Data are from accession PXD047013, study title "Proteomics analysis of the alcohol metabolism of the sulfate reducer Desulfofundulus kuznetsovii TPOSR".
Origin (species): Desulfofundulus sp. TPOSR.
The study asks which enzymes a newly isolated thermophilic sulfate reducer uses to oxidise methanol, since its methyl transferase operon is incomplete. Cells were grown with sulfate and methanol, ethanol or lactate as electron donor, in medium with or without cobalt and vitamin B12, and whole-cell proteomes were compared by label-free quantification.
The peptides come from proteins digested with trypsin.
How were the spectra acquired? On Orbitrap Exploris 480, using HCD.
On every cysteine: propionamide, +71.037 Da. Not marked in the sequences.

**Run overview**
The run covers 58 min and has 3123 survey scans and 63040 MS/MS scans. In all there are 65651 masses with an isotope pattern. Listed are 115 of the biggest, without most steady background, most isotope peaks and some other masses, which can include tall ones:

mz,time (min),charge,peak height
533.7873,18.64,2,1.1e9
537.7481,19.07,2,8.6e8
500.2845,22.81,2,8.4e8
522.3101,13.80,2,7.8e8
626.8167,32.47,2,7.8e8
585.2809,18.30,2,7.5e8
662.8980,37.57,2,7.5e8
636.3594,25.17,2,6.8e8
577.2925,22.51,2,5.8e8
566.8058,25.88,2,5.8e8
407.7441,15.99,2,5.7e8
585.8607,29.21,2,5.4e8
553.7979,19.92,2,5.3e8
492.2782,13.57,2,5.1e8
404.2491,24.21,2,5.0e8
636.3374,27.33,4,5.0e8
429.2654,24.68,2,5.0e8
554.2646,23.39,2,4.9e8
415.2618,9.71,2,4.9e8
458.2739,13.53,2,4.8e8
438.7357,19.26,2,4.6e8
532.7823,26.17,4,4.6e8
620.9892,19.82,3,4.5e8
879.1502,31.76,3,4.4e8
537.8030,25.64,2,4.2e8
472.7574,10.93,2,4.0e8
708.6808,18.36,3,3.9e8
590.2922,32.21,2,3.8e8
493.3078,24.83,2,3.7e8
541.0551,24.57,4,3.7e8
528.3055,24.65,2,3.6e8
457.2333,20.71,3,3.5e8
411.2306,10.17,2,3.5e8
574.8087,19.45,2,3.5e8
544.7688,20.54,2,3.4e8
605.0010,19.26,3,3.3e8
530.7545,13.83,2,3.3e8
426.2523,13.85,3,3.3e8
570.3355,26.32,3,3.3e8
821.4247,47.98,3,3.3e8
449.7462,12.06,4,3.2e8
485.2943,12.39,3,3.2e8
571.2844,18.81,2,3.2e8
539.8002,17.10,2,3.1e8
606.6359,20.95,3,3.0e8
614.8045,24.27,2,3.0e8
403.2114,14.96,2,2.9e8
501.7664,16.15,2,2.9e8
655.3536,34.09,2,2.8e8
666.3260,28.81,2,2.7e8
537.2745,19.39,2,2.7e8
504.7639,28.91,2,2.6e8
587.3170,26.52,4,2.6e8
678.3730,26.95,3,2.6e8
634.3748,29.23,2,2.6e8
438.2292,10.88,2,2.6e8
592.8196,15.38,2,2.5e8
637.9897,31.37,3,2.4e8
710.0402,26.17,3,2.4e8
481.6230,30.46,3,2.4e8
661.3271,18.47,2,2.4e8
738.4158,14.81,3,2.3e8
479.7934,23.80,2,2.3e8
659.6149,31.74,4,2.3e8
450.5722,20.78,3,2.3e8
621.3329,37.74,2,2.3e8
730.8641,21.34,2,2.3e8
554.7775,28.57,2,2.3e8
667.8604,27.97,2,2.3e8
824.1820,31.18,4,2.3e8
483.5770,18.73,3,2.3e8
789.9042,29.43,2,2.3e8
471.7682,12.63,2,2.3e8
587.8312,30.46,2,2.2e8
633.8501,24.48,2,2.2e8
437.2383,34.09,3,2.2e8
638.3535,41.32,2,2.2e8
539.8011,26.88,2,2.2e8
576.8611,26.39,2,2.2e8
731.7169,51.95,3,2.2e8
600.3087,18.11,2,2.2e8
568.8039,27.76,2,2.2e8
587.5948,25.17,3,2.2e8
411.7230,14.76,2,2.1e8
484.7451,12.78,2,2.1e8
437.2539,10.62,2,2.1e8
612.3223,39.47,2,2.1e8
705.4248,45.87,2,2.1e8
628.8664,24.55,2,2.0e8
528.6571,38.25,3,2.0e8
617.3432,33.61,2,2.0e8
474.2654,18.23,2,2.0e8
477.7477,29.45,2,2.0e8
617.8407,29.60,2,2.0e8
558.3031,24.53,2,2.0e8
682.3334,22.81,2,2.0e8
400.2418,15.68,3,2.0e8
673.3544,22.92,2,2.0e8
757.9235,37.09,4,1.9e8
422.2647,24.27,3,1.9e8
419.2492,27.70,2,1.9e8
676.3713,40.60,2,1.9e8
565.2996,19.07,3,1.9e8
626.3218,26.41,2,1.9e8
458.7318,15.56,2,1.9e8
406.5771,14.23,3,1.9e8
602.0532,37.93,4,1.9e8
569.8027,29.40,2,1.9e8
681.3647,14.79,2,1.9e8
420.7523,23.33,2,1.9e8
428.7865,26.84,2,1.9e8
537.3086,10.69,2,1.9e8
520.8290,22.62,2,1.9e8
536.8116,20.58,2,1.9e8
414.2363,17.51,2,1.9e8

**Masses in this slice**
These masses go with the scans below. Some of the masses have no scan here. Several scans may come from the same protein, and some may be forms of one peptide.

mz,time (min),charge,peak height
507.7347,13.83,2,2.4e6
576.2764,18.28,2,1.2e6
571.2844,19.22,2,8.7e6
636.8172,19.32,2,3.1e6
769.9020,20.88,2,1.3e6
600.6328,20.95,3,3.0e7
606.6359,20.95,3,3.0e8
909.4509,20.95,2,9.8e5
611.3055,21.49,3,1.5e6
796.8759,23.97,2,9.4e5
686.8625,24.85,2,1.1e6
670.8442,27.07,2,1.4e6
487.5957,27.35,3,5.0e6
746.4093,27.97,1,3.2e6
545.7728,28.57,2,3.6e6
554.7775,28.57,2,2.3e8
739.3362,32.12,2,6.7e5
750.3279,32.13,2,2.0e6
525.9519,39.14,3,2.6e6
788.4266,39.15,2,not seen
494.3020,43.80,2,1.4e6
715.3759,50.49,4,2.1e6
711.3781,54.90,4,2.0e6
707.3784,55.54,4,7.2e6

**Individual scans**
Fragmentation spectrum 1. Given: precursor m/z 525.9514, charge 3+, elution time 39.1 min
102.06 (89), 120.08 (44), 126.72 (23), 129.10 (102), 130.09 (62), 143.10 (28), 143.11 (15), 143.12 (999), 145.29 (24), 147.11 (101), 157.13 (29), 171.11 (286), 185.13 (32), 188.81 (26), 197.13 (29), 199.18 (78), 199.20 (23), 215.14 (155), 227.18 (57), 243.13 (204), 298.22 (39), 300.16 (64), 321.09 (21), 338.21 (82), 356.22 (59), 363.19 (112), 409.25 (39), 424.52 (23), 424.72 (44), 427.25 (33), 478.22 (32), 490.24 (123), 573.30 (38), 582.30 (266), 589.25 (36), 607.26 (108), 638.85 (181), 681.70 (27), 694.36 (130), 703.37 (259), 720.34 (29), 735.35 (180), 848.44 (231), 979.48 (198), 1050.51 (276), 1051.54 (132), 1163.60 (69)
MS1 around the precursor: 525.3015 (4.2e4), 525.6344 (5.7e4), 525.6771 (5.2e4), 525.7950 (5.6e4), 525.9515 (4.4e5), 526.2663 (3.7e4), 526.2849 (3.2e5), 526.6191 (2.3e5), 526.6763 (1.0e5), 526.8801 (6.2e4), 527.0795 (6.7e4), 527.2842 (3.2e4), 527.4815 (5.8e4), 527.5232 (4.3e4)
Ranking:
1. GLELLAMLKEDSEK (firm, 99%)
Source protein: Adenylylsulfate reductase subunit A (SAMN02745219_03058, A0A1M6L506, Desulfofundulus thermosubterraneus)
Ion assignments: imm. E (102.06), y1-H2O (129.10), y1-NH3 (130.09), a2 (143.12), y1 (147.11), int(LA-CO) (157.13), b2 (171.11), int(LA) (185.13), int(LL-CO) (199.18), int(LE-CO) (215.14), int(LL) (227.18), int(LE) (243.13), int(LLA) (298.22), b3 (300.16), int(LEL-H2O) (338.21), int(LEL) (356.22), y3 (363.19), y7(2+) (424.72), int(ELLA) (427.25), y4 (478.22), y8(2+) (490.24), y10-H2O(2+) (573.30), y10(2+) (582.30), y5-H2O (589.25), y5 (607.26), y11(2+) (638.85), y12-H2O(2+) (694.36), y12(2+) (703.37), y6 (735.35), y7 (848.44), y8 (979.48), y9 (1050.51), y10 (1163.60)

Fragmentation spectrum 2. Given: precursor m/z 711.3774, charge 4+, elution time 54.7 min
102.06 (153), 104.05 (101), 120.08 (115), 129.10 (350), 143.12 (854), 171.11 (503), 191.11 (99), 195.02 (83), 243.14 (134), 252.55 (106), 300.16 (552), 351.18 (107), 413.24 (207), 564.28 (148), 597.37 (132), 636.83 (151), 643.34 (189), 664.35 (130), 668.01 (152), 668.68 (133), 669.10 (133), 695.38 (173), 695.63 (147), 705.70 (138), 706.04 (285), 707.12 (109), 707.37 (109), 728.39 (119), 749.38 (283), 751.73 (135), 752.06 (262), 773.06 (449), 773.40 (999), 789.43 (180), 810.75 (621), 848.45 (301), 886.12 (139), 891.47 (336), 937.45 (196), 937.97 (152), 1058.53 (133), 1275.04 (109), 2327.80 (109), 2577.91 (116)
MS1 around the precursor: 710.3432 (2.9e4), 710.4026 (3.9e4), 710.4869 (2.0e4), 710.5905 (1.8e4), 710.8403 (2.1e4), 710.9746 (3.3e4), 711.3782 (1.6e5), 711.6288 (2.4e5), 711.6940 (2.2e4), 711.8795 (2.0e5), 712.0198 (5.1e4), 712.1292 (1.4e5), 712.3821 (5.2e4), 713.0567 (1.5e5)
Ranking:
1. GLELLAMLKEDSEKLAAESLHELM[Oxidation]R (firm, 99%)
Source protein: Adenylylsulfate reductase subunit A (SAMN02745219_03058, A0A1M6L506, Desulfofundulus thermosubterraneus)
Ion assignments: imm. E (102.06), imm. M (104.05), a2 (143.12), b2 (171.11), int(LE) (243.14), b3 (300.16), y5(2+) (351.18), b4 (413.24), y4 (564.28), b6 (597.37), y11(2+) (643.34), y17(3+) (668.01), precursor-CH4SO(4+) (695.38), precursor-CH4SO(4+) 13C (695.63), y18(3+) (705.70), y18(3+) 13C (706.04), precursor-NH3(4+) (707.12), y12(2+) (707.37), y19(3+) (749.38), y20(3+) (773.06), y20(3+) 13C (773.40), y21(3+) (810.75), y22(3+) (848.45), y23(3+) (891.47), y16(2+) (937.45)

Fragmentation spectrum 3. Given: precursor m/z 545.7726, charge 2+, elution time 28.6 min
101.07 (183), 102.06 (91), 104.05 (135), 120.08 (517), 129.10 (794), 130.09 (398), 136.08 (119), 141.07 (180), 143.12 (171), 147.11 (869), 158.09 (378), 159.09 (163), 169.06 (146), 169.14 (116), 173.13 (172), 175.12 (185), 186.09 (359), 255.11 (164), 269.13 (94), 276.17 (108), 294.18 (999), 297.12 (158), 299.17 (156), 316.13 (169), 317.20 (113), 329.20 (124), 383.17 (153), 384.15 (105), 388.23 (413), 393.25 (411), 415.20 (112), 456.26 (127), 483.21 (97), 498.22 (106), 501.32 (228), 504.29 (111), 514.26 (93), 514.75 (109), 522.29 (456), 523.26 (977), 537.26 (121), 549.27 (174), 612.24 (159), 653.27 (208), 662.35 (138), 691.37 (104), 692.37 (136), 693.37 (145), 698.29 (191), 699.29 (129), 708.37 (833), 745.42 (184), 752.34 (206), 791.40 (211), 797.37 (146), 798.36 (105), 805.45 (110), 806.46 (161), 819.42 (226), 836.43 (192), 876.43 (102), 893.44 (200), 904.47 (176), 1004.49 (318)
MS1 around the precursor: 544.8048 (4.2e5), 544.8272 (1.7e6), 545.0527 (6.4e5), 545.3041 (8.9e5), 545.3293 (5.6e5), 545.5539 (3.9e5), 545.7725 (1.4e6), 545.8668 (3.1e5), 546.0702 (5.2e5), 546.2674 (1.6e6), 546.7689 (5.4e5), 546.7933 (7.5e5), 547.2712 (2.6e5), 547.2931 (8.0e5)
Ranking:
1. NT[Dehydrated]GQWEVFK (good, 90%)
Source protein: Adenylylsulfate reductase subunit A (SAMN02745219_03058, A0A1M6L506, Desulfofundulus thermosubterraneus)
Ion assignments: imm. Q (101.07), imm. E (102.06), imm. F (120.08), y1-H2O (129.10), y1-NH3 (130.09), int(T[Dehydrated]G) (141.07), y1 (147.11), int(GQ-CO) (158.09), imm. W (159.09), int(GQ) (186.09), b3 (255.11), int(T[Dehydrated]GQ) (269.13), y2-H2O (276.17), y2 (294.18), int(WE) (316.13), b4 (383.17), y3 (393.25), int(WEV) (415.20), y4-H2O (504.29), y4 (522.29), precursor-NH3(2+) (537.26), b6 (698.29), y5 (708.37), b7 (797.37), y6 (836.43), y7-NH3 (876.43)

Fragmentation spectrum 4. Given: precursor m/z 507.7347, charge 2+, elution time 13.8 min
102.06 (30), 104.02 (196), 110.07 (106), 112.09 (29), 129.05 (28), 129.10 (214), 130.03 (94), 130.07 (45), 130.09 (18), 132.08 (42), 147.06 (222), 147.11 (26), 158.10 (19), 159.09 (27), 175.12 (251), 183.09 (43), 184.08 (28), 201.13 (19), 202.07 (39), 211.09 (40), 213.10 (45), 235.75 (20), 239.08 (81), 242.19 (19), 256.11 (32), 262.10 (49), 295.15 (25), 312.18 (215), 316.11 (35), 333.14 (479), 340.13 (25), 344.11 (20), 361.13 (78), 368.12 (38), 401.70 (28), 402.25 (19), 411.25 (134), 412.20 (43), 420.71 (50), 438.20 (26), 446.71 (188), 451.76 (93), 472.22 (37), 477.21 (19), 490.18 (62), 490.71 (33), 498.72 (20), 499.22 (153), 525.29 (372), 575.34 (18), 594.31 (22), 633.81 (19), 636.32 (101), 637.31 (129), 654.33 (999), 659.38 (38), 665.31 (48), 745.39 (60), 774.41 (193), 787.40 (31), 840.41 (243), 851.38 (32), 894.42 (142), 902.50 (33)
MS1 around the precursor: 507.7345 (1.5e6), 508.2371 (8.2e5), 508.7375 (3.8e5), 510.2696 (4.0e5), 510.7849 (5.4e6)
Ranking:
1. CWENVHR (firm, 99%)
Source protein: Adenylylsulfate reductase subunit A (SAMN02745219_03058, A0A1M6L506, Desulfofundulus thermosubterraneus)
Ion assignments: imm. E (102.06), imm. H (110.07), imm. R-NH3 (112.09), a1 (147.06), imm. W (159.09), y1 (175.12), y2-NH3 (295.15), y2 (312.18), a2 (333.14), b2 (361.13), y3 (411.25), y6-NH3(2+) (412.20), y6(2+) (420.71), b3 (490.18), precursor-NH3(2+) (499.22), y4 (525.29), y5-H2O (636.32), y5-NH3 (637.31), y5 (654.33), y6 (840.41)

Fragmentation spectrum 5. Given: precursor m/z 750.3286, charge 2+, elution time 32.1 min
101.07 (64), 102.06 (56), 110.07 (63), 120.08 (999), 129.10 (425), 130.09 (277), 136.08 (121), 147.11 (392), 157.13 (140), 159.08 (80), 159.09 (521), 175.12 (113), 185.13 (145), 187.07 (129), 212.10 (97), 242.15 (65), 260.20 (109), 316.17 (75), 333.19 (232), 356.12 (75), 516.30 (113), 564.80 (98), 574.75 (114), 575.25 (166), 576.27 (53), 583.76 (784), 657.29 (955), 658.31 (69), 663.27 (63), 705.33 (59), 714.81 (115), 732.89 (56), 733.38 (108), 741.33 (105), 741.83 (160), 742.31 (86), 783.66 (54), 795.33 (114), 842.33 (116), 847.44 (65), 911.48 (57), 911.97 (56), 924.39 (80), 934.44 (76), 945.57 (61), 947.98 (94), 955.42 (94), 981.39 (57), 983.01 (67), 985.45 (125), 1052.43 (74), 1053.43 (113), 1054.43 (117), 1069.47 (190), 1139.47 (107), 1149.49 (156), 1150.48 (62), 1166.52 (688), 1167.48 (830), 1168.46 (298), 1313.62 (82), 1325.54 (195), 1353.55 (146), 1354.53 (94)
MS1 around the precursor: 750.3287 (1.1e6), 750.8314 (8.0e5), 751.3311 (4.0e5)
Ranking:
1. ADFPNLDEENWK plus a sodium ion in place of a proton (+21.982 Da), site not determined (good, 90%)
Source protein: Adenylylsulfate reductase subunit A (SAMN02745219_03058, A0A1M6L506, Desulfofundulus thermosubterraneus)
Ion assignments: imm. E (102.06), imm. F (120.08), y1-H2O (129.10), y1-NH3 (130.09), y1 (147.11), a2 (159.08), imm. W (159.09), b2 (187.07), int(PN) (212.10), y2-NH3 (316.17), y2 (333.19), y9-H2O(2+) (574.75), y9-NH3(2+) (575.25), y4 (576.27), y9(2+) (583.76), y10(2+) (657.29), b6 (658.31), y5 (705.33), y11(2+) (714.81), precursor-H2O(2+) (741.33), precursor-NH3(2+) (741.83), b7 (795.33), y6 (842.33), b8 (924.39), y7 (955.42), y8-NH3 (1052.43), b9 (1053.43), b9 13C (1054.43), y8 (1069.47), a10 (1139.47), y9-NH3 (1149.49), y9 (1166.52), b10 (1167.48), a11 (1325.54), b11 (1353.55)

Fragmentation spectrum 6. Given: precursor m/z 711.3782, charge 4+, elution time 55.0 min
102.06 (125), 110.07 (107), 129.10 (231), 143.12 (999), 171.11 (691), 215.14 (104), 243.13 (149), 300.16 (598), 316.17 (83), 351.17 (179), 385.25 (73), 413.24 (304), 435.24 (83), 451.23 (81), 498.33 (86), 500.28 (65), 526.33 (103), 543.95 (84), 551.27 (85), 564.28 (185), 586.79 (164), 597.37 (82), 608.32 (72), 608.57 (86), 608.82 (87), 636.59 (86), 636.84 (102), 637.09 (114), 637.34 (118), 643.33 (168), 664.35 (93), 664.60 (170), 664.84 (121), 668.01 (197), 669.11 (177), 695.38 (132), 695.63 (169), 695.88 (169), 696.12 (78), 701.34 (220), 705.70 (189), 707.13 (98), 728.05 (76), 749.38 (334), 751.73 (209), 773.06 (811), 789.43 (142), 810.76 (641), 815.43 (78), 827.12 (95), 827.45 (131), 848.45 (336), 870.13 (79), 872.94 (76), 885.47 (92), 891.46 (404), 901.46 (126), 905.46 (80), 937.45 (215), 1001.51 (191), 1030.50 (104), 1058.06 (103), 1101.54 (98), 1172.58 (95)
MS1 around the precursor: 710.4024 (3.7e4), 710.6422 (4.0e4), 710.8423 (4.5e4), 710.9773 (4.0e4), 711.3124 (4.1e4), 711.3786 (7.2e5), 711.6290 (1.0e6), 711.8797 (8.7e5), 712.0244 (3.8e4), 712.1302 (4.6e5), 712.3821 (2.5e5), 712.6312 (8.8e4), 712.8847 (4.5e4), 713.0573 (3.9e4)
The same precursor as scan 2 and at about the same time. Shared peaks include scan 2's y16(2+), y17(3+), y18(3+), y19(3+), y20(3+), y21(3+), y22(3+) and y23(3+).
Ranking:
1. GLELLAMLKEDSEKLAAESLHELM[Oxidation]R (firm, 99%)
Source protein: Adenylylsulfate reductase subunit A (SAMN02745219_03058, A0A1M6L506, Desulfofundulus thermosubterraneus)
Ion assignments: imm. E (102.06), imm. H (110.07), a2 (143.12), b2 (171.11), int(LE-CO) (215.14), int(LE) (243.13), b3 (300.16), int(LAM) (316.17), y5(2+) (351.17), a4 (385.25), b4 (413.24), y3 (435.24), y7(2+) (451.23), a5 (498.33), y4-CH4SO (500.28), b5 (526.33), y14(3+) (543.95), y9(2+) (551.27), y4 (564.28), y10(2+) (586.79), b6 (597.37), y22(4+) (636.59), y22(4+) 13C (636.84), y22(4+) 13C2 (637.09), y5-CH4SO (637.34), y11(2+) (643.33), y17(3+) (668.01), precursor-CH4SO(4+) (695.38), precursor-CH4SO(4+) 13C (695.63), precursor-CH4SO(4+) 13C2 (695.88), y5 (701.34), y18(3+) (705.70), y19(3+) (749.38), y20(3+) (773.06), y21(3+) (810.76), y14(2+) (815.43), b15-NH3(2+) (827.45), y22(3+) (848.45), y15(2+) (872.94), y23(3+) (891.46), y7 (901.46), y16-CH4SO(2+) (905.46), y16(2+) (937.45), y17(2+) (1001.51), y8 (1030.50), y18(2+) (1058.06), y9 (1101.54), y10 (1172.58)

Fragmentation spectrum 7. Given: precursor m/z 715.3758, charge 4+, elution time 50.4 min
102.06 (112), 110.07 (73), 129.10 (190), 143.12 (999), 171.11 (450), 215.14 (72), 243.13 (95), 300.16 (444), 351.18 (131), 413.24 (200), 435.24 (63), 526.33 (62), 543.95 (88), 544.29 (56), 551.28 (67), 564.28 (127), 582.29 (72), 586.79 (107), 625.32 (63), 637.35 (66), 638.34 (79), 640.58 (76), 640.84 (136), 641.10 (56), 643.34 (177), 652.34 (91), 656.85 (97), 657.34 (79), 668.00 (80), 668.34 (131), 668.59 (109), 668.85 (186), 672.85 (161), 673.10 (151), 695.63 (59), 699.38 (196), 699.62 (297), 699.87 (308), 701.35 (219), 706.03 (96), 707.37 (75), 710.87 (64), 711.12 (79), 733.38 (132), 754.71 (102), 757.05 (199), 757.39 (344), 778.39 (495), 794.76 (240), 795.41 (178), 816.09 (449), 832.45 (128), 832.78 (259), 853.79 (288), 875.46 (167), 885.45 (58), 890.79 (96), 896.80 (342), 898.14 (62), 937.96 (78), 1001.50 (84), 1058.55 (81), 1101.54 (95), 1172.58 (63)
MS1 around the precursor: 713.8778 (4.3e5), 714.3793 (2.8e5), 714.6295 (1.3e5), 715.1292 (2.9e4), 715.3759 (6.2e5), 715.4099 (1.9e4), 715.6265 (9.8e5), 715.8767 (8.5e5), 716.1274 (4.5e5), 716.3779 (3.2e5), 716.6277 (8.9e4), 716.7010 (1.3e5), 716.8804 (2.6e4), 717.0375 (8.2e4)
Against scan 6, the neutral mass is about 15.99 Da heavier. Shared peaks include scan 6's y9, y9(2+), y10, y10(2+), y11(2+), y14(3+), y17(2+) and y17(3+). Shifted by that mass, divided by the ion's charge: that scan's y19(3+) to 754.71, y20(3+) to 778.39, y21(3+) to 816.09, y22(3+) to 853.79, y23(3+) to 896.80.
Ranking:
1. GLELLAM[Oxidation]LKEDSEKLAAESLHELM[Oxidation]R (firm, 99%)
Source protein: Adenylylsulfate reductase subunit A (SAMN02745219_03058, A0A1M6L506, Desulfofundulus thermosubterraneus)
Ion assignments: imm. E (102.06), imm. H (110.07), a2 (143.12), b2 (171.11), int(LE-CO) (215.14), int(LE) (243.13), b3 (300.16), y5(2+) (351.18), b4 (413.24), y3 (435.24), b5 (526.33), y14(3+) (543.95), y9(2+) (551.28), y4 (564.28), y15(3+) (582.29), y10(2+) (586.79), y16(3+) (625.32), y5-CH4SO (637.35), y11(2+) (643.34), y17(3+) (668.00), y17(3+) 13C (668.34), y23(4+) (672.85), y23(4+) 13C (673.10), precursor-CH4SO(4+) (699.38), y5 (701.35), y12(2+) (707.37), precursor-H2O(4+) (710.87), precursor-NH3(4+) (711.12), y19(3+) (754.71), y20(3+) (778.39), y21(3+) (816.09), y22(3+) (853.79), y23(3+) (896.80), y17(2+) (1001.50), y9 (1101.54), y10 (1172.58)

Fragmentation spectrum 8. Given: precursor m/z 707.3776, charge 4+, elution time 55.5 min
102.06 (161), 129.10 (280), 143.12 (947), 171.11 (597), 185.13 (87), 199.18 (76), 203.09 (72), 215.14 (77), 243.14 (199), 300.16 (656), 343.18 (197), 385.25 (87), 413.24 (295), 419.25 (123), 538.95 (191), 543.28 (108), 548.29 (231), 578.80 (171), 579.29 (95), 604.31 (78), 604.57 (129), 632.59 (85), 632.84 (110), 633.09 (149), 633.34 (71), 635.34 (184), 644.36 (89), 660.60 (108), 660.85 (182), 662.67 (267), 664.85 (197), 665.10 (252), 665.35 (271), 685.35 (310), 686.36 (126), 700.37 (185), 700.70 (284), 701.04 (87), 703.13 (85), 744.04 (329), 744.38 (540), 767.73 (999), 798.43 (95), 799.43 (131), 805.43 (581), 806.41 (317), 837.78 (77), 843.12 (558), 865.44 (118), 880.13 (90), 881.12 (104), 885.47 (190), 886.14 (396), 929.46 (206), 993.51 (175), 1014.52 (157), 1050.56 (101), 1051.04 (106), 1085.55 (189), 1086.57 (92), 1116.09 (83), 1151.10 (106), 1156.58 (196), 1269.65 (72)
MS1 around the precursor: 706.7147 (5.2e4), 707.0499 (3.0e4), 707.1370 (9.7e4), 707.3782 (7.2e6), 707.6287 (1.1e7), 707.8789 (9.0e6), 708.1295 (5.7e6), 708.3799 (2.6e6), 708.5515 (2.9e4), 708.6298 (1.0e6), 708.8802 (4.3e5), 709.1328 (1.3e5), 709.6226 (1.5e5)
Relative to scan 2, the neutral mass is about 16.00 Da lighter. The peaks in common include scan 2's b2, b3 and b4. Moved by the same mass, divided by the ion's charge: scan 2's y4 to 548.29, y5(2+) to 343.18, y11(2+) to 635.34, y16(2+) to 929.46, y17(3+) to 662.67.
Ranking:
1. GLELLAMLKEDSEKLAAESLHELMR (firm, 99%)
Source protein: Adenylylsulfate reductase subunit A (SAMN02745219_03058, A0A1M6L506, Desulfofundulus thermosubterraneus)
Ion assignments: imm. E (102.06), a2 (143.12), b2 (171.11), int(LA) (185.13), int(AM) (203.09), int(LE-CO) (215.14), int(LE) (243.14), b3 (300.16), y5(2+) (343.18), a4 (385.25), b4 (413.24), y3 (419.25), y9(2+) (543.28), y4 (548.29), y10(2+) (578.80), y22(4+) (632.59), y22(4+) 13C (632.84), y22(4+) 13C2 (633.09), y11(2+) (635.34), y17(3+) (662.67), y23(4+) (664.85), y23(4+) 13C (665.10), y23(4+) 13C2 (665.35), y5 (685.35), y18(3+) (700.37), precursor-NH3(4+) (703.13), y19(3+) (744.04), y19(3+) 13C (744.38), y20(3+) (767.73), y6 (798.43), y21(3+) (805.43), y22(3+) (843.12), y7 (885.47), y23(3+) (886.14), y16(2+) (929.46), y17(2+) (993.51), y8 (1014.52), y9 (1085.55), y20(2+) (1151.10), y10 (1156.58), y11 (1269.65)

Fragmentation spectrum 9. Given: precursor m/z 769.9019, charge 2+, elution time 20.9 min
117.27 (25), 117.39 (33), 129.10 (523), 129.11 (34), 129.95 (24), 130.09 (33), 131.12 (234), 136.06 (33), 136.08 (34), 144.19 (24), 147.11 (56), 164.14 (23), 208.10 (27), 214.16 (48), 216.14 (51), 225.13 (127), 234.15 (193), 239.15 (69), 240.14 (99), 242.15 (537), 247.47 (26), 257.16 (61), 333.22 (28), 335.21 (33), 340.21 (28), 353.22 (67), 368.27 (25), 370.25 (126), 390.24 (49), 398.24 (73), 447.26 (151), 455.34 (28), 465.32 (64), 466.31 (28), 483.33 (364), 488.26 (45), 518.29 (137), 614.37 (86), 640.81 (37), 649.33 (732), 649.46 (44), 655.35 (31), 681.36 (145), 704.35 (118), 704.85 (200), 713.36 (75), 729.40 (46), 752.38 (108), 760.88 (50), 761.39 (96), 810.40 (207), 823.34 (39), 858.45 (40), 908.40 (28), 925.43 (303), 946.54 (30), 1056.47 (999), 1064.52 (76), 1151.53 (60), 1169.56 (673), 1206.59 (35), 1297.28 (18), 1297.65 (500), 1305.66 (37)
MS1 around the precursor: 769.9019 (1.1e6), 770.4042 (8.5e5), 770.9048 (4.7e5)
Ranking:
1. LQKIMDEYAGGVSK (firm, 99%)
Source protein: Adenylylsulfate reductase subunit A (SAMN02745219_03058, A0A1M6L506, Desulfofundulus thermosubterraneus)
Ion assignments: y1-H2O (129.10), y1-NH3 (130.09), imm. Y (136.08), y1 (147.11), a2 (214.16), y2-H2O (216.14), b2-NH3 (225.13), y2 (234.15), b2 (242.15), int(QK) (257.16), y3 (333.22), b3-NH3 (353.22), b3 (370.25), y4 (390.24), y5 (447.26), a4 (455.34), b4-H2O (465.32), b4-NH3 (466.31), b4 (483.33), int(KIMD) (488.26), y6 (518.29), b5 (614.37), y12-NH3(2+) (640.81), y12(2+) (649.33), y7 (681.36), y13-H2O(2+) (704.35), y13-NH3(2+) (704.85), y13(2+) (713.36), b6 (729.40), precursor-NH3(2+) (761.39), y8 (810.40), b7 (858.45), y9-NH3 (908.40), y9 (925.43), y10 (1056.47), y11-H2O (1151.53), y11 (1169.56), b11 (1206.59), y12 (1297.65), b12 (1305.66)

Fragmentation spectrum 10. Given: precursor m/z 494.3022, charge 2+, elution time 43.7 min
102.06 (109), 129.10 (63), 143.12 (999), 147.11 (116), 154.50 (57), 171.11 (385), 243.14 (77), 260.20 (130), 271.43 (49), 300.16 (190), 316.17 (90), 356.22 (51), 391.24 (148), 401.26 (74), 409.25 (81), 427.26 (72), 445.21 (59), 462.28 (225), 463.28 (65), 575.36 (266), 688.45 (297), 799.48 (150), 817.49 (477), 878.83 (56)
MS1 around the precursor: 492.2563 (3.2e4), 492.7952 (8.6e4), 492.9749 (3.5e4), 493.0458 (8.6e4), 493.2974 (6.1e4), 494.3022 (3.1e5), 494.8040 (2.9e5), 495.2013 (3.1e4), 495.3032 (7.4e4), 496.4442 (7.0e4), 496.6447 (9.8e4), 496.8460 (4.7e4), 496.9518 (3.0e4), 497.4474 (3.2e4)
Relative to scan 1, the neutral mass is about 588.24 Da lighter. Recurring here: that scan's b2, b3 and y1. Moved by the same mass, divided by the ion's charge: that scan's y7 to 260.20 (y2 here), y8 to 391.24 (y3 here), y9 to 462.28 (y4 here), y10 to 575.36 (y5 here), y12(2+) to 409.25 (y7(2+) here).
Ranking:
1. GLELLAMLK (firm, 99%)
Source protein: Adenylylsulfate reductase subunit A (SAMN02745219_03058, A0A1M6L506, Desulfofundulus thermosubterraneus)
Ion assignments: imm. E (102.06), y1-H2O (129.10), a2 (143.12), y1 (147.11), b2 (171.11), int(LE) (243.14), y2 (260.20), b3 (300.16), int(LAM) (316.17), y3 (391.24), y7(2+) (409.25), int(ELLA) (427.26), y4 (462.28), y5 (575.36), y6 (688.45), y7-H2O (799.48), y7 (817.49)

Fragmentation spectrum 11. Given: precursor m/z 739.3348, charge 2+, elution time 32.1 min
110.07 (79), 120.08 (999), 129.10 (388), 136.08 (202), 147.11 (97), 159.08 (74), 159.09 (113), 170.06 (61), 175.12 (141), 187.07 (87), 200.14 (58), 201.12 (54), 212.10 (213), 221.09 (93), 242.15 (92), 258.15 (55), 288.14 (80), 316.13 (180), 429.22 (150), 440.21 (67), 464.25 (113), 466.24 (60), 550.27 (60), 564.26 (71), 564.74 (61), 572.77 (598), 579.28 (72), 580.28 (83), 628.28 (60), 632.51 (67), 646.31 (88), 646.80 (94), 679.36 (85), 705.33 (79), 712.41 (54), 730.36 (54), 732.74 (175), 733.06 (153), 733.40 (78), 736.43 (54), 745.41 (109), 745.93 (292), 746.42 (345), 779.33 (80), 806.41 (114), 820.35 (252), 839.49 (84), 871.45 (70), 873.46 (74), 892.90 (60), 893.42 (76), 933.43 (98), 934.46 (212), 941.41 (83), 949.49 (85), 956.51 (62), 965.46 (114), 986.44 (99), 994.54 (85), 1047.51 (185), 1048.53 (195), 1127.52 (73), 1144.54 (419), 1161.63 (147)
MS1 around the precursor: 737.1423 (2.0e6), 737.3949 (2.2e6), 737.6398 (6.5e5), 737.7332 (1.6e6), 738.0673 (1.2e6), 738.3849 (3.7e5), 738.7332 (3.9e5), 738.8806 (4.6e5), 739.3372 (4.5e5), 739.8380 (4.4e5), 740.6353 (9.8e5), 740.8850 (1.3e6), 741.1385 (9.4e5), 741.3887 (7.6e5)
Compared with scan 5, the neutral mass is about 21.99 Da lighter. The peaks in common include scan 5's b2, y1 and y5. Shifted by that mass, divided by the ion's charge: scan 5's y6 to 820.35, y7 to 933.43, y9 to 1144.54, y9(2+) to 572.77, y10(2+) to 646.31.
Ranking:
1. ADFPNLDEENWK (firm, 99%)
Source protein: Adenylylsulfate reductase subunit A (SAMN02745219_03058, A0A1M6L506, Desulfofundulus thermosubterraneus)
Ion assignments: imm. F (120.08), y1-H2O (129.10), y1 (147.11), a2 (159.08), imm. W (159.09), b2 (187.07), b3-H2O (316.13), y9-NH3(2+) (564.26), y9(2+) (572.77), y10(2+) (646.31), y5 (705.33), y6 (820.35), y7 (933.43), y9-NH3 (1127.52), y9 (1144.54)

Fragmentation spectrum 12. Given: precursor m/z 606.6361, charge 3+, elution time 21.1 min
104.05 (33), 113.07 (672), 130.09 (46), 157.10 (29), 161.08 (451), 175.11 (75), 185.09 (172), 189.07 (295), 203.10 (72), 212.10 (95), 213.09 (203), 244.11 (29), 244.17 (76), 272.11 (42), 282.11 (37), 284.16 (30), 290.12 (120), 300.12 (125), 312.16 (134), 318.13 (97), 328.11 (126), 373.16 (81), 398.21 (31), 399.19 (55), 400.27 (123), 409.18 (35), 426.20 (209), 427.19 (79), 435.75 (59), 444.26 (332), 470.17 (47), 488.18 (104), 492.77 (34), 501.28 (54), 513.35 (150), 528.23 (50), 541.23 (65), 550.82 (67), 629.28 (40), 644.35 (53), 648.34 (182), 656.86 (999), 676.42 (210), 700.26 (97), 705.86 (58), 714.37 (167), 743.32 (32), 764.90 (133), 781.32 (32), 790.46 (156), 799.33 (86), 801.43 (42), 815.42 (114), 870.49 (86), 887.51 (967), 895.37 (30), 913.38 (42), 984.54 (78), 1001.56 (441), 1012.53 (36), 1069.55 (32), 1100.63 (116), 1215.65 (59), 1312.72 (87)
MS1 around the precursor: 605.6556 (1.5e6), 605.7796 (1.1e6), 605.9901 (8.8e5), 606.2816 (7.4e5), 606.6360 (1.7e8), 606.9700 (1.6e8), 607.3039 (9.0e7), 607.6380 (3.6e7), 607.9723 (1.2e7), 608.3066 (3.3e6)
Ranking:
1. GMTTDPDVNPNYIRPK (firm, 99%)
Source protein: Adenylylsulfate reductase subunit A (SAMN02745219_03058, A0A1M6L506, Desulfofundulus thermosubterraneus)
Ion assignments: imm. M (104.05), y1-NH3 (130.09), a2 (161.08), int(TT-CO) (175.11), int(DP-CO) (185.09), b2 (189.07), int(TT) (203.10), int(NP) (212.10), int(DP) (213.09), y2 (244.17), b3-H2O (272.11), b3 (290.12), int(TTD-H2O) (300.12), int(PDV) (312.16), int(TTD) (318.13), int(DPD) (328.11), b4-H2O (373.16), y3 (400.27), int(PDVN) (426.20), y7-NH3(2+) (435.75), y7(2+) (444.26), b5-H2O (488.18), y8-NH3(2+) (492.77), y8(2+) (501.28), y4 (513.35), y9(2+) (550.82), int(PNYIR) (644.35), y11-NH3(2+) (648.34), y11(2+) (656.86), y5 (676.42), b7-H2O (700.26), y12-NH3(2+) (705.86), y12(2+) (714.37), y13(2+) (764.90), y6 (790.46), b8-H2O (799.33), y14(2+) (815.42), y7-NH3 (870.49), y7 (887.51), b9-H2O (913.38), y8 (1001.56), y9 (1100.63), y10 (1215.65), y11 (1312.72)

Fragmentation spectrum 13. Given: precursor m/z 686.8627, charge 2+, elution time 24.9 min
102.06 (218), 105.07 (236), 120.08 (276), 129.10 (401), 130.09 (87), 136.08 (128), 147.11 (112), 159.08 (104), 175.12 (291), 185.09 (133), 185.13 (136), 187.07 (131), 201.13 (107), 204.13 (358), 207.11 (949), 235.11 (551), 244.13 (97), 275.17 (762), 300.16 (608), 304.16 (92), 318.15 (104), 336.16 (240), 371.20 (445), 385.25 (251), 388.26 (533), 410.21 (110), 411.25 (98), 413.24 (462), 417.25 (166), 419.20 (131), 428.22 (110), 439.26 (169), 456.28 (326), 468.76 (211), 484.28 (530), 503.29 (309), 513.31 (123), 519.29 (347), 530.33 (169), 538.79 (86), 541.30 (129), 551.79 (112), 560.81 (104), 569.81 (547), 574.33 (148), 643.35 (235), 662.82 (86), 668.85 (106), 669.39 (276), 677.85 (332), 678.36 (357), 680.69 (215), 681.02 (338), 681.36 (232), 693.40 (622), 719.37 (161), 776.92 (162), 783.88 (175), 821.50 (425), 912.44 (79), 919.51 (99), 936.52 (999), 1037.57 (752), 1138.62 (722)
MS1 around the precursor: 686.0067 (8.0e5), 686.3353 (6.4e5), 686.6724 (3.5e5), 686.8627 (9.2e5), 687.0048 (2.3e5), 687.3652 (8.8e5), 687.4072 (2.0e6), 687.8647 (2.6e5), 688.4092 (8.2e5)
Ranking:
1. SFTTN[Deamidated]KYLLER (firm, 99%)
Source protein: Adenylylsulfate reductase subunit A (SAMN02745219_03058, A0A1M6L506, Desulfofundulus thermosubterraneus)
Ion assignments: imm. E (102.06), imm. F (120.08), imm. Y (136.08), y1 (175.12), a2 (207.11), b2 (235.11), int(N[Deamidated]K) (244.13), y2 (304.16), b3-H2O (318.15), b3 (336.16), y6(2+) (411.25), y3 (417.25), b4-H2O (419.20), y7(2+) (468.76), y4-NH3 (513.31), y8(2+) (519.29), y4 (530.33), y9-H2O(2+) (560.81), y9(2+) (569.81), y10(2+) (643.35), precursor-H2O(2+) (677.85), precursor-NH3(2+) (678.36), y5 (693.40), y6 (821.50), y7 (936.52), y8 (1037.57), y9 (1138.62)

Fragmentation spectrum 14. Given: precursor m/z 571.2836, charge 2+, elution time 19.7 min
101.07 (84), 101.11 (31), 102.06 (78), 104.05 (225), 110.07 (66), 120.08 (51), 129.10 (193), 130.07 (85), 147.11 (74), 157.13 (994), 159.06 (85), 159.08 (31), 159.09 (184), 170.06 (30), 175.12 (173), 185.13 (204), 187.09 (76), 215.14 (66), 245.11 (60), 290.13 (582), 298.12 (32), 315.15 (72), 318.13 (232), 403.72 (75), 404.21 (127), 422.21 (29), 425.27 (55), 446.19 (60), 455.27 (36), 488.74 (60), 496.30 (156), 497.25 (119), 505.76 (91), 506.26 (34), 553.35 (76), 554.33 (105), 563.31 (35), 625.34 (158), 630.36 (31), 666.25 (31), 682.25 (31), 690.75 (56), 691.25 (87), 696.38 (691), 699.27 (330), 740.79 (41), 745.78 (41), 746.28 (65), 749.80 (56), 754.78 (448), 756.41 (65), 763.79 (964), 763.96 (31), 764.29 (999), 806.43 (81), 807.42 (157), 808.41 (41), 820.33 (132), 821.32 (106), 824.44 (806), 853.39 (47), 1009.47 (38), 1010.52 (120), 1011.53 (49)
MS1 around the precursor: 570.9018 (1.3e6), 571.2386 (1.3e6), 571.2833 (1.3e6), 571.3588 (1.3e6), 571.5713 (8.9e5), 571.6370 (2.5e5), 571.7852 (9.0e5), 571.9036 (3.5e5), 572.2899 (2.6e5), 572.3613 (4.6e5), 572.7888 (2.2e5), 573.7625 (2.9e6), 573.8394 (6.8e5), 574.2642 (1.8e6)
Ranking:
1. MWQAEAHIR (firm, 99%)
Source protein: Adenylylsulfate reductase subunit A (SAMN02745219_03058, A0A1M6L506, Desulfofundulus thermosubterraneus)
Ion assignments: imm. Q (101.07), imm. E (102.06), imm. M (104.05), imm. H (110.07), imm. W (159.09), y1 (175.12), a2 (290.13), b2 (318.13), y7-H2O(2+) (403.72), y7-NH3(2+) (404.21), y3 (425.27), b3 (446.19), y4 (496.30), y8-NH3(2+) (497.25), y8(2+) (505.76), y5 (625.34), y6 (696.38), y7-H2O (806.43), y7 (824.44), y8 (1010.52)

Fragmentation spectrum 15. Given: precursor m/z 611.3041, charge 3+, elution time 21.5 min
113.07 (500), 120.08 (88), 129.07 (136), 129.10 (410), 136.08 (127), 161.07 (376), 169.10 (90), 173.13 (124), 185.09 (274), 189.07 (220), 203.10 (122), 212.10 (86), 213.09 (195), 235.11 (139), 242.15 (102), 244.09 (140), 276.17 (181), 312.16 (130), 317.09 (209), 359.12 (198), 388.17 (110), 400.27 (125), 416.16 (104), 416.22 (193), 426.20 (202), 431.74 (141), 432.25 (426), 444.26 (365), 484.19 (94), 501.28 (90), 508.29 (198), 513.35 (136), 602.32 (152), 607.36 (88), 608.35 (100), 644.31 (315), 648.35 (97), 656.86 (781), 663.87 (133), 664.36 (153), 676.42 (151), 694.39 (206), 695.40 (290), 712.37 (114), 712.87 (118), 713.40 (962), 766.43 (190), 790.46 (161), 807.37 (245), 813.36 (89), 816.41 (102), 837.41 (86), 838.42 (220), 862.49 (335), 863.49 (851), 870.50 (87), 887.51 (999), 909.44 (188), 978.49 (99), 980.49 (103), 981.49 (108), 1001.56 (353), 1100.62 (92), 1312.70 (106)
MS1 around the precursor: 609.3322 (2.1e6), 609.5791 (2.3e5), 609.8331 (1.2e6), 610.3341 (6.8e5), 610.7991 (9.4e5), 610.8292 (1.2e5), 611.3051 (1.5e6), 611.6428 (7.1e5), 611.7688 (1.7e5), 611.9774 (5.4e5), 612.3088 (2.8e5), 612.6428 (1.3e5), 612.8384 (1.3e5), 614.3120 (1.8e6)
Ranking: unidentified

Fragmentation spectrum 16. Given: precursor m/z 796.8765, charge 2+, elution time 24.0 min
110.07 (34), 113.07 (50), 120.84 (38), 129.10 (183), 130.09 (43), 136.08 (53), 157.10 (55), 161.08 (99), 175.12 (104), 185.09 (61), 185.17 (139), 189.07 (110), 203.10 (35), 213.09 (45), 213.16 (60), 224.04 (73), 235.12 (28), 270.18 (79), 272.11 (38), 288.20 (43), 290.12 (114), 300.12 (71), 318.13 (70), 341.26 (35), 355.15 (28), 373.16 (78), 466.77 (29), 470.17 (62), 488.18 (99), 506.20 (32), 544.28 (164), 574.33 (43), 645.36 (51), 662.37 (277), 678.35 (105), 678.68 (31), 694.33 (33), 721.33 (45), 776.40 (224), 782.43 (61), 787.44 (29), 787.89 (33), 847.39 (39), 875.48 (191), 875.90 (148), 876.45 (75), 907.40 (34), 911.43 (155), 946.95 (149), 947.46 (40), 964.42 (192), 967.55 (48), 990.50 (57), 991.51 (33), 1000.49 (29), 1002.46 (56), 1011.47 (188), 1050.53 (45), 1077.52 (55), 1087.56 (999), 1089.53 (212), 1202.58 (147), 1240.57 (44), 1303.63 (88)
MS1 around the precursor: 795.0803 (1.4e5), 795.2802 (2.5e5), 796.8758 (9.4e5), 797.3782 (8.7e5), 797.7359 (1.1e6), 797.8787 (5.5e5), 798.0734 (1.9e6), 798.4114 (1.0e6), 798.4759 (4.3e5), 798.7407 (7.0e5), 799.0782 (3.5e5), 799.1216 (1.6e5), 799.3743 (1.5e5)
Relative to scan 12, the neutral mass is about 225.15 Da lighter. Recurring here: scan 12's b2 and b3. Shifted by that mass: scan 12's y3 to 175.12 (y1 here), y4 to 288.20 (y2 here), y7 to 662.37 (y5 here), y8 to 776.40 (y6 here), y9 to 875.48 (y7 here).
Ranking:
1. GMTTDPDVNPNYIR (firm, 99%)
Source protein: Adenylylsulfate reductase subunit A (SAMN02745219_03058, A0A1M6L506, Desulfofundulus thermosubterraneus)
Ion assignments: imm. Y (136.08), a2 (161.08), y1 (175.12), int(DP-CO) (185.09), b2 (189.07), int(TT) (203.10), int(DP) (213.09), b3-H2O (272.11), y2 (288.20), b3 (290.12), int(TTD-H2O) (300.12), int(TTD) (318.13), b4-H2O (373.16), b5-H2O (488.18), b5 (506.20), y9(2+) (544.28), y5 (662.37), y12-NH3(2+) (694.33), y6 (776.40), y7 (875.48), y8 (990.50), y9 (1087.56), y10 (1202.58), y11 (1303.63)

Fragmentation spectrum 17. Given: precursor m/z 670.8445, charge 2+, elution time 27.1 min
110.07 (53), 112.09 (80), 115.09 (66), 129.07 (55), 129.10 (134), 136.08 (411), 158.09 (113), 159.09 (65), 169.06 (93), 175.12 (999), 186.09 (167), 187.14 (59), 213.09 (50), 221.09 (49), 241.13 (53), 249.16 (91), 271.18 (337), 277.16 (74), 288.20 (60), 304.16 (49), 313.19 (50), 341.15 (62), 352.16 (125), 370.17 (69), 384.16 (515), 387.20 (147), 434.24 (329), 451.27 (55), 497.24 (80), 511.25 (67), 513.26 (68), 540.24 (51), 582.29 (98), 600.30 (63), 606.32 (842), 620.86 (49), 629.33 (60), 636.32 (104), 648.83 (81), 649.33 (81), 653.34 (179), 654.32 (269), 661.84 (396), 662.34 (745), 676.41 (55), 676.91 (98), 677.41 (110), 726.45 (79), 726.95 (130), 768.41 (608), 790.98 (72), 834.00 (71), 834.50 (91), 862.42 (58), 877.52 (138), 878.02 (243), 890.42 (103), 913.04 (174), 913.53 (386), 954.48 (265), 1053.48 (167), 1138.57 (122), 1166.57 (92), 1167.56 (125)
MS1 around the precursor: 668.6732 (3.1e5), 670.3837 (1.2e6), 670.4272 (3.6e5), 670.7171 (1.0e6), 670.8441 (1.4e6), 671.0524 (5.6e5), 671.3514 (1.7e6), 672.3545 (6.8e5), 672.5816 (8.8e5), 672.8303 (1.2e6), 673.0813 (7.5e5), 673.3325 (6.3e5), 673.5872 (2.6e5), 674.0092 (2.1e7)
Ranking:
1. ETRWPGYYIR (firm, 99%)
Source protein: Adenylylsulfate reductase subunit A (SAMN02745219_03058, A0A1M6L506, Desulfofundulus thermosubterraneus)
Ion assignments: imm. R-NH3 (112.09), imm. Y (136.08), y1-NH3 (158.09), imm. W (159.09), y1 (175.12), b2-H2O (213.09), int(GY) (221.09), int(YI-CO) (249.16), y2-NH3 (271.18), int(YI) (277.16), y2 (288.20), b3-NH3 (370.17), int(GYY) (384.16), b3 (387.20), y3-NH3 (434.24), y3 (451.27), int(GYYI) (497.24), y9(2+) (606.32), y5-NH3 (654.32), precursor-H2O(2+) (661.84), precursor-NH3(2+) (662.34), y6 (768.41), a7 (862.42), b7 (890.42), y7 (954.48), b8 (1053.48), a9 (1138.57), b9 (1166.57)

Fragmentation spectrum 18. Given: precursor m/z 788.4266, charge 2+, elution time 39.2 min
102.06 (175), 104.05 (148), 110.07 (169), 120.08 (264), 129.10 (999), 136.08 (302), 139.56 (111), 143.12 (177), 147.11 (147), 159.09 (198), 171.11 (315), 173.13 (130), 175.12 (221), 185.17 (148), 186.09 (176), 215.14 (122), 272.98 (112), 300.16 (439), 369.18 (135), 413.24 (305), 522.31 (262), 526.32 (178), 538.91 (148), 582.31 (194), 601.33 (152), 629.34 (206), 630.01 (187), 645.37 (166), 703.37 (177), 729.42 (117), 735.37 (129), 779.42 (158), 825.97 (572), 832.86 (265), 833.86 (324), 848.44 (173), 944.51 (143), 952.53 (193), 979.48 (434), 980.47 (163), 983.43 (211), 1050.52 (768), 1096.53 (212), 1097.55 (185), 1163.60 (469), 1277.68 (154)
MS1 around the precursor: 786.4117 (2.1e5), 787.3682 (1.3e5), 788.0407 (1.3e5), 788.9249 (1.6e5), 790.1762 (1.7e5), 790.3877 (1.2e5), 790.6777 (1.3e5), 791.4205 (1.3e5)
The same neutral mass as scan 1, in a different charge state and at about the same time. Shared peaks include that scan's b3, y1, y7, y8, y9, y10, y10(2+) and y12(2+).
Ranking:
1. GLELLAMLKEDSEK (firm, 99%)
Source protein: Adenylylsulfate reductase subunit A (SAMN02745219_03058, A0A1M6L506, Desulfofundulus thermosubterraneus)
Ion assignments: imm. E (102.06), imm. M (104.05), y1-H2O (129.10), a2 (143.12), y1 (147.11), b2 (171.11), b3 (300.16), b4 (413.24), b5 (526.32), y10(2+) (582.31), y12(2+) (703.37), precursor-H2O(2+) (779.42), y7 (848.44), y8 (979.48), y9 (1050.52), y10 (1163.60)

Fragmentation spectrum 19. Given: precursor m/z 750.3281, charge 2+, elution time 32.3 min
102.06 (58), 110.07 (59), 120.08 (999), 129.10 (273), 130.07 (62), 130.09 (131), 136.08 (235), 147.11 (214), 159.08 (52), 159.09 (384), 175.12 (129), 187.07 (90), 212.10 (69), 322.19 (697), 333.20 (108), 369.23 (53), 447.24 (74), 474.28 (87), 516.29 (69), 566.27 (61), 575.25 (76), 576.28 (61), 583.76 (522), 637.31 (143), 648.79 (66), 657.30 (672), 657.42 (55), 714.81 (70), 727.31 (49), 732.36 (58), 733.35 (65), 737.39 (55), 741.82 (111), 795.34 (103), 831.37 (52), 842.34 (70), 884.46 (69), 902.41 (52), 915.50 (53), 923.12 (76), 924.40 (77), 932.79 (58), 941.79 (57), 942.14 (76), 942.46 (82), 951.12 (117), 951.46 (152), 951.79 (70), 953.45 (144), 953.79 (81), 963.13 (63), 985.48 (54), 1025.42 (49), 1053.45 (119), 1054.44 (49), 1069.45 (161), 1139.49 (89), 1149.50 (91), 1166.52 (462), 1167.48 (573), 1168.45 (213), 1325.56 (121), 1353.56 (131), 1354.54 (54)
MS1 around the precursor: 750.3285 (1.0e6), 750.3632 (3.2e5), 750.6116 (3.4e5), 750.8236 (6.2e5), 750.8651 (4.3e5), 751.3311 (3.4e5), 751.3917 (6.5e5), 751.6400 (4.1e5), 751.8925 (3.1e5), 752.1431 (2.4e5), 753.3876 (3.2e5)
The same precursor as scan 5 and at about the same time. A modification may sit on another residue here, which would move the fragments between the two sites. Recurring here: that scan's y2, y4, y6, y8, y9, y9(2+), y10(2+) and y11(2+).
Ranking:
1. ADFPNLDEENWK and a sodium ion in place of a proton (+21.982 Da), position not fixed by the fragments (good, 90%)
Source protein: Adenylylsulfate reductase subunit A (SAMN02745219_03058, A0A1M6L506, Desulfofundulus thermosubterraneus)
Ion assignments: imm. E (102.06), imm. F (120.08), y1-H2O (129.10), y1-NH3 (130.09), y1 (147.11), a2 (159.08), imm. W (159.09), b2 (187.07), int(PN) (212.10), y2 (333.20), y3 (447.24), y9-NH3(2+) (575.25), y4 (576.28), y9(2+) (583.76), y10-NH3(2+) (648.79), y10(2+) (657.30), y11(2+) (714.81), y5 (727.31), precursor-NH3(2+) (741.82), y6 (842.34), y8 (1069.45), y9-NH3 (1149.50), y9 (1166.52), b10 (1167.48), b11 (1353.56)

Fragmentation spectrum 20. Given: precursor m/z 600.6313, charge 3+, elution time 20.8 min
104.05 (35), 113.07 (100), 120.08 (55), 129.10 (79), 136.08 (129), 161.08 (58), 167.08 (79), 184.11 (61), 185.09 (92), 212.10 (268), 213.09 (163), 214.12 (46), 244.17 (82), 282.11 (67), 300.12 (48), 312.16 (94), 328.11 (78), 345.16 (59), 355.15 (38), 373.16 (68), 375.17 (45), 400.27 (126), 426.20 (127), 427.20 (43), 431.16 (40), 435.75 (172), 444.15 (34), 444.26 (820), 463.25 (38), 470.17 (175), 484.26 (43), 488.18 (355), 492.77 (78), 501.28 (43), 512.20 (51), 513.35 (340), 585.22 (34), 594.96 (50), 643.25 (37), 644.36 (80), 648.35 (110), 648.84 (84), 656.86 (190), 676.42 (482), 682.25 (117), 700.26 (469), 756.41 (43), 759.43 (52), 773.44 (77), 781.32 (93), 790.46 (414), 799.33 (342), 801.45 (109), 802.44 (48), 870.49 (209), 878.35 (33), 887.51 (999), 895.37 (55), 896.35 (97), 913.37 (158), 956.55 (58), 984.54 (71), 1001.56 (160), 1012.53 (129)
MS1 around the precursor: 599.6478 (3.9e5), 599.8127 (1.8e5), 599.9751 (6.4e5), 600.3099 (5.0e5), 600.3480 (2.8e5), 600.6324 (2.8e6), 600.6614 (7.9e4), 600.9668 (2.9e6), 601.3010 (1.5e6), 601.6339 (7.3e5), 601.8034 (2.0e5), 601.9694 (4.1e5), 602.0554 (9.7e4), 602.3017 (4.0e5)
Ranking:
1. GMTT[Dehydrated]DPDVNPNYIRPK (tentative, 40%)
2. GMT[Dehydrated]TDPDVNPNYIRPK (tentative, 40%)
3. GMTTD[Dehydrated]PDVNPNYIRPK (speculative, 10%)
These differ only in where the modification sits.
Source protein: Adenylylsulfate reductase subunit A (SAMN02745219_03058, A0A1M6L506, Desulfofundulus thermosubterraneus)
Ion assignments for the first candidate: imm. M (104.05), y1-H2O (129.10), imm. Y (136.08), a2 (161.08), int(TT[Dehydrated]-H2O) (167.08), int(NP-CO) (184.11), int(TT[Dehydrated]) (185.09), int(NP) (212.10), int(DP) (213.09), int(VN) (214.12), y2 (244.17), int(TT[Dehydrated]D-H2O) (282.11), int(TT[Dehydrated]D) (300.12), int(PDV) (312.16), int(DPD) (328.11), a4 (345.16), b4-H2O (355.15), b4 (373.16), int(PNY) (375.17), y3 (400.27), int(PDVN) (426.20), int(MTT[Dehydrated]D) (431.16), y7-NH3(2+) (435.75), y7(2+) (444.26), b5-H2O (470.17), b5 (488.18), y8-NH3(2+) (492.77), y8(2+) (501.28), y4 (513.35), precursor-NH3(3+) (594.96), y11-NH3(2+) (648.35), y11(2+) (656.86), y5 (676.42), b7-H2O (682.25), b7 (700.26), y6-NH3 (773.44), b8-H2O (781.32), y6 (790.46), b8 (799.33), y7-NH3 (870.49), y7 (887.51), b9-H2O (895.37), b9-NH3 (896.35), b9 (913.37), y8-NH3 (984.54), y8 (1001.56)

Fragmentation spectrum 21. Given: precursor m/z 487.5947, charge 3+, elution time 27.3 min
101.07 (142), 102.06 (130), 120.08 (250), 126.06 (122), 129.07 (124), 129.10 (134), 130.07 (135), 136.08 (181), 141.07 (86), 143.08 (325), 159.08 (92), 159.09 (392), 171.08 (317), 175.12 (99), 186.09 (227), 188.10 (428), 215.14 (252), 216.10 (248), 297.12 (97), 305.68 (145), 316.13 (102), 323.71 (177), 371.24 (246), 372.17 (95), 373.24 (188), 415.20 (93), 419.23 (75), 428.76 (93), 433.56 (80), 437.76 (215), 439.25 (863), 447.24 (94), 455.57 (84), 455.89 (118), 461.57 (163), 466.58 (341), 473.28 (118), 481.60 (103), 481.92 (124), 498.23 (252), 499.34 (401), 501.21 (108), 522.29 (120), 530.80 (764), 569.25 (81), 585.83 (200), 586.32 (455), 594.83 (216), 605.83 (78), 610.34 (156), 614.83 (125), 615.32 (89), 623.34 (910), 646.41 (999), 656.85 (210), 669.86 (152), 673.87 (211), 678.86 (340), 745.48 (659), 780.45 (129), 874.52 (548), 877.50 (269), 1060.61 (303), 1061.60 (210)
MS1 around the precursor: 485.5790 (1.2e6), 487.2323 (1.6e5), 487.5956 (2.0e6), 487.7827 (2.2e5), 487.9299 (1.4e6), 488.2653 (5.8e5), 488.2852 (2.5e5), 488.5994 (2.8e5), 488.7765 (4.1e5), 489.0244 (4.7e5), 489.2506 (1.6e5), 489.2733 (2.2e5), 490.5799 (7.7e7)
Ranking:
1. NTGQWEVFKRPV (firm, 99%)
Source protein: Adenylylsulfate reductase subunit A (SAMN02745219_03058, A0A1M6L506, Desulfofundulus thermosubterraneus)
Ion assignments: imm. Q (101.07), imm. E (102.06), imm. F (120.08), int(TG-H2O) (141.07), int(TG) (159.08), imm. W (159.09), int(GQ) (186.09), a2 (188.10), y2 (215.14), b2 (216.10), int(WE) (316.13), y5(2+) (323.71), y3 (371.24), int(GQW) (372.17), y6(2+) (373.24), int(WEV) (415.20), y7-H2O(2+) (428.76), y7(2+) (437.76), precursor-H2O(3+) (481.60), precursor-NH3(3+) (481.92), y4 (499.34), int(GQWE) (501.21), y8-NH3(2+) (522.29), y8(2+) (530.80), b5-H2O (569.25), y9-H2O(2+) (585.83), y9-NH3(2+) (586.32), y9(2+) (594.83), y10-NH3(2+) (614.83), y10(2+) (623.34), y5 (646.41), y11(2+) (673.87), y6 (745.48), y7 (874.52), y8 (1060.61)

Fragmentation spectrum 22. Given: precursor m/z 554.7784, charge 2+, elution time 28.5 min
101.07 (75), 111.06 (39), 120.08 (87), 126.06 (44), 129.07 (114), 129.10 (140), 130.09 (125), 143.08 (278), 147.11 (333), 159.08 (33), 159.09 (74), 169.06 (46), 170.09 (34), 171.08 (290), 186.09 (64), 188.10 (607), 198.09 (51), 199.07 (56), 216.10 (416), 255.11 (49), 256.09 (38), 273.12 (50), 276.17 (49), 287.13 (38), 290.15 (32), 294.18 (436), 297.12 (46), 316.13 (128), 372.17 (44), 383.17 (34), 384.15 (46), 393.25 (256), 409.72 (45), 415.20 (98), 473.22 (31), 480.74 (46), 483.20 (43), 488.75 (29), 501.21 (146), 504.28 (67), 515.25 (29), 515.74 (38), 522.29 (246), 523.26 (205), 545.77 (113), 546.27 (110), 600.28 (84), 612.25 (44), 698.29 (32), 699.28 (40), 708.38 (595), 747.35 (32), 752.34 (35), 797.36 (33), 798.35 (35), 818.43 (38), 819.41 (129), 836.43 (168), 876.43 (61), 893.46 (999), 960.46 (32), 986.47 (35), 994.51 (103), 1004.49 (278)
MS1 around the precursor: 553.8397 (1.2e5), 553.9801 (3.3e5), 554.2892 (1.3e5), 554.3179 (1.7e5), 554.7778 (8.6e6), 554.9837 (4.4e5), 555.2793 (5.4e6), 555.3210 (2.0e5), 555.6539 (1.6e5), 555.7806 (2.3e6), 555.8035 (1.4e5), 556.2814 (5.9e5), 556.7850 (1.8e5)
Relative to scan 3, the neutral mass is about 18.01 Da heavier. Shared peaks include scan 3's y1, y2, y3, y4, y5 and y6. Shifted by that mass: that scan's b3 to 273.12.
Ranking:
1. NTGQWEVFK (firm, 99%)
Source protein: Adenylylsulfate reductase subunit A (SAMN02745219_03058, A0A1M6L506, Desulfofundulus thermosubterraneus)
Ion assignments: imm. Q (101.07), imm. F (120.08), y1-H2O (129.10), y1-NH3 (130.09), y1 (147.11), int(TG) (159.08), imm. W (159.09), int(GQ) (186.09), a2 (188.10), b2-H2O (198.09), b2-NH3 (199.07), b2 (216.10), b3-H2O (255.11), b3-NH3 (256.09), b3 (273.12), y2-H2O (276.17), int(TGQ) (287.13), y2 (294.18), int(WE) (316.13), int(GQW) (372.17), b4-H2O (383.17), b4-NH3 (384.15), y3 (393.25), y6-H2O(2+) (409.72), int(WEV) (415.20), int(TGQW) (473.22), y8-H2O(2+) (488.75), int(GQWE) (501.21), y4-H2O (504.28), y4 (522.29), precursor-H2O(2+) (545.77), precursor-NH3(2+) (546.27), b6-H2O (698.29), b6-NH3 (699.28), y5 (708.38), b7-H2O (797.36), b7-NH3 (798.35), y6-H2O (818.43), y6-NH3 (819.41), y6 (836.43), y7-NH3 (876.43), y7 (893.46), y8 (994.51)

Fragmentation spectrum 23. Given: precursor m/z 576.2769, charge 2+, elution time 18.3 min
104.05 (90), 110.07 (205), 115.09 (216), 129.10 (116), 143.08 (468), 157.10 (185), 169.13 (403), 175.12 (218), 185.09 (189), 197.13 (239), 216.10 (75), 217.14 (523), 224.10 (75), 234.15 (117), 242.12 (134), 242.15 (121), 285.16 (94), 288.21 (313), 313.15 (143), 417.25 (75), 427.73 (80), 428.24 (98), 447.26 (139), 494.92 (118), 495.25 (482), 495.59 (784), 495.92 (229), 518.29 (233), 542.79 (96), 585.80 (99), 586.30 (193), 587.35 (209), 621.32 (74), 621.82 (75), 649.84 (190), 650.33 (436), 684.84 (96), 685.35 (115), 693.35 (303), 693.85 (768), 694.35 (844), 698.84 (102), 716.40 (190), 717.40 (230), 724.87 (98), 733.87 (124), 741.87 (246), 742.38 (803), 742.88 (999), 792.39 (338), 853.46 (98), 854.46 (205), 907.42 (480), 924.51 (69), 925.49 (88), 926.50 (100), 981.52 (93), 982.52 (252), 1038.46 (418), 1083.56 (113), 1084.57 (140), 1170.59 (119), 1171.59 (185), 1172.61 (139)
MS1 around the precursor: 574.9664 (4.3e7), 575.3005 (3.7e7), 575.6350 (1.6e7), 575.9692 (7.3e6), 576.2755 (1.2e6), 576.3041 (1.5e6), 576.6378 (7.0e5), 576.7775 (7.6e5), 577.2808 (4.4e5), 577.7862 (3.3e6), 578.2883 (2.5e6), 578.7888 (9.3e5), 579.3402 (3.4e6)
Relative to scan 9, the neutral mass is about 387.25 Da lighter. Recurring here: scan 9's y2, y5 and y6.
Ranking:
1. IMDE[Dehydrated]YAGGVSK (tentative, 60%)
2. IMD[Dehydrated]EYAGGVSK (speculative, 15%)
These differ only in where the modification sits.
Source protein: Adenylylsulfate reductase subunit A (SAMN02745219_03058, A0A1M6L506, Desulfofundulus thermosubterraneus), if the peptide is right
Ion assignments for the first candidate: imm. M (104.05), y1-H2O (129.10), a2 (217.14), y2 (234.15), y5 (447.26), y6 (518.29), y8 (792.39), y9 (907.42), y10 (1038.46)

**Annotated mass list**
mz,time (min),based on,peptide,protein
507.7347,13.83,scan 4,CWENVHR,Adenylylsulfate reductase subunit A (A0A1M6L506)
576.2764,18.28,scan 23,IMDE[Dehydrated]YAGGVSK (uncertain),"Adenylylsulfate reductase subunit A (A0A1M6L506), if the peptide is right"
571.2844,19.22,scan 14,MWQAEAHIR,Adenylylsulfate reductase subunit A (A0A1M6L506)
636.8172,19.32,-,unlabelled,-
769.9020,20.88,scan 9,LQKIMDEYAGGVSK,Adenylylsulfate reductase subunit A (A0A1M6L506)
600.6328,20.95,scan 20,GMTT[Dehydrated]DPDVNPNYIRPK (site uncertain),Adenylylsulfate reductase subunit A (A0A1M6L506)
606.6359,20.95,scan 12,GMTTDPDVNPNYIRPK,Adenylylsulfate reductase subunit A (A0A1M6L506)
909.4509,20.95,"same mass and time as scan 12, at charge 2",GMTTDPDVNPNYIRPK,Adenylylsulfate reductase subunit A (A0A1M6L506)
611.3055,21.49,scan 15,unlabelled,-
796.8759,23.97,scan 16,GMTTDPDVNPNYIR,Adenylylsulfate reductase subunit A (A0A1M6L506)
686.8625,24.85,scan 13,SFTTN[Deamidated]KYLLER,Adenylylsulfate reductase subunit A (A0A1M6L506)
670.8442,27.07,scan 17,ETRWPGYYIR,Adenylylsulfate reductase subunit A (A0A1M6L506)
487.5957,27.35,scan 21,NTGQWEVFKRPV,Adenylylsulfate reductase subunit A (A0A1M6L506)
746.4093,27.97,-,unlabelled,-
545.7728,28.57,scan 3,NT[Dehydrated]GQWEVFK,Adenylylsulfate reductase subunit A (A0A1M6L506)
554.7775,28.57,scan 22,NTGQWEVFK,Adenylylsulfate reductase subunit A (A0A1M6L506)
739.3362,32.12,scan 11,ADFPNLDEENWK,Adenylylsulfate reductase subunit A (A0A1M6L506)
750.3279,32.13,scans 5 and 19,"ADFPNLDEENWK, carrying a sodium ion in place of a proton (+21.982 Da) at an undetermined site",Adenylylsulfate reductase subunit A (A0A1M6L506)
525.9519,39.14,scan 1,GLELLAMLKEDSEK,Adenylylsulfate reductase subunit A (A0A1M6L506)
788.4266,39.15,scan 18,GLELLAMLKEDSEK,Adenylylsulfate reductase subunit A (A0A1M6L506)
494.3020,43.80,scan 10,GLELLAMLK,Adenylylsulfate reductase subunit A (A0A1M6L506)
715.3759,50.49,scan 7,GLELLAM[Oxidation]LKEDSEKLAAESLHELM[Oxidation]R,Adenylylsulfate reductase subunit A (A0A1M6L506)
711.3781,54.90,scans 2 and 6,GLELLAMLKEDSEKLAAESLHELM[Oxidation]R,Adenylylsulfate reductase subunit A (A0A1M6L506)
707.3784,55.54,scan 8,GLELLAMLKEDSEKLAAESLHELMR,Adenylylsulfate reductase subunit A (A0A1M6L506)

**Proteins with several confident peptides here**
- Scans 1, 2, 3, 4, 5, 6, 7, 8, 9, 10, 11, 12, 13, 14, 16, 17, 18, 19, 20, 21 and 22: 13 peptides of Adenylylsulfate reductase subunit A (SAMN02745219_03058, A0A1M6L506, Desulfofundulus thermosubterraneus). These scans cover residues 487-502, 508-573, 580-601 and 611-622 of its 627 residues. Scan 23 may belong here too.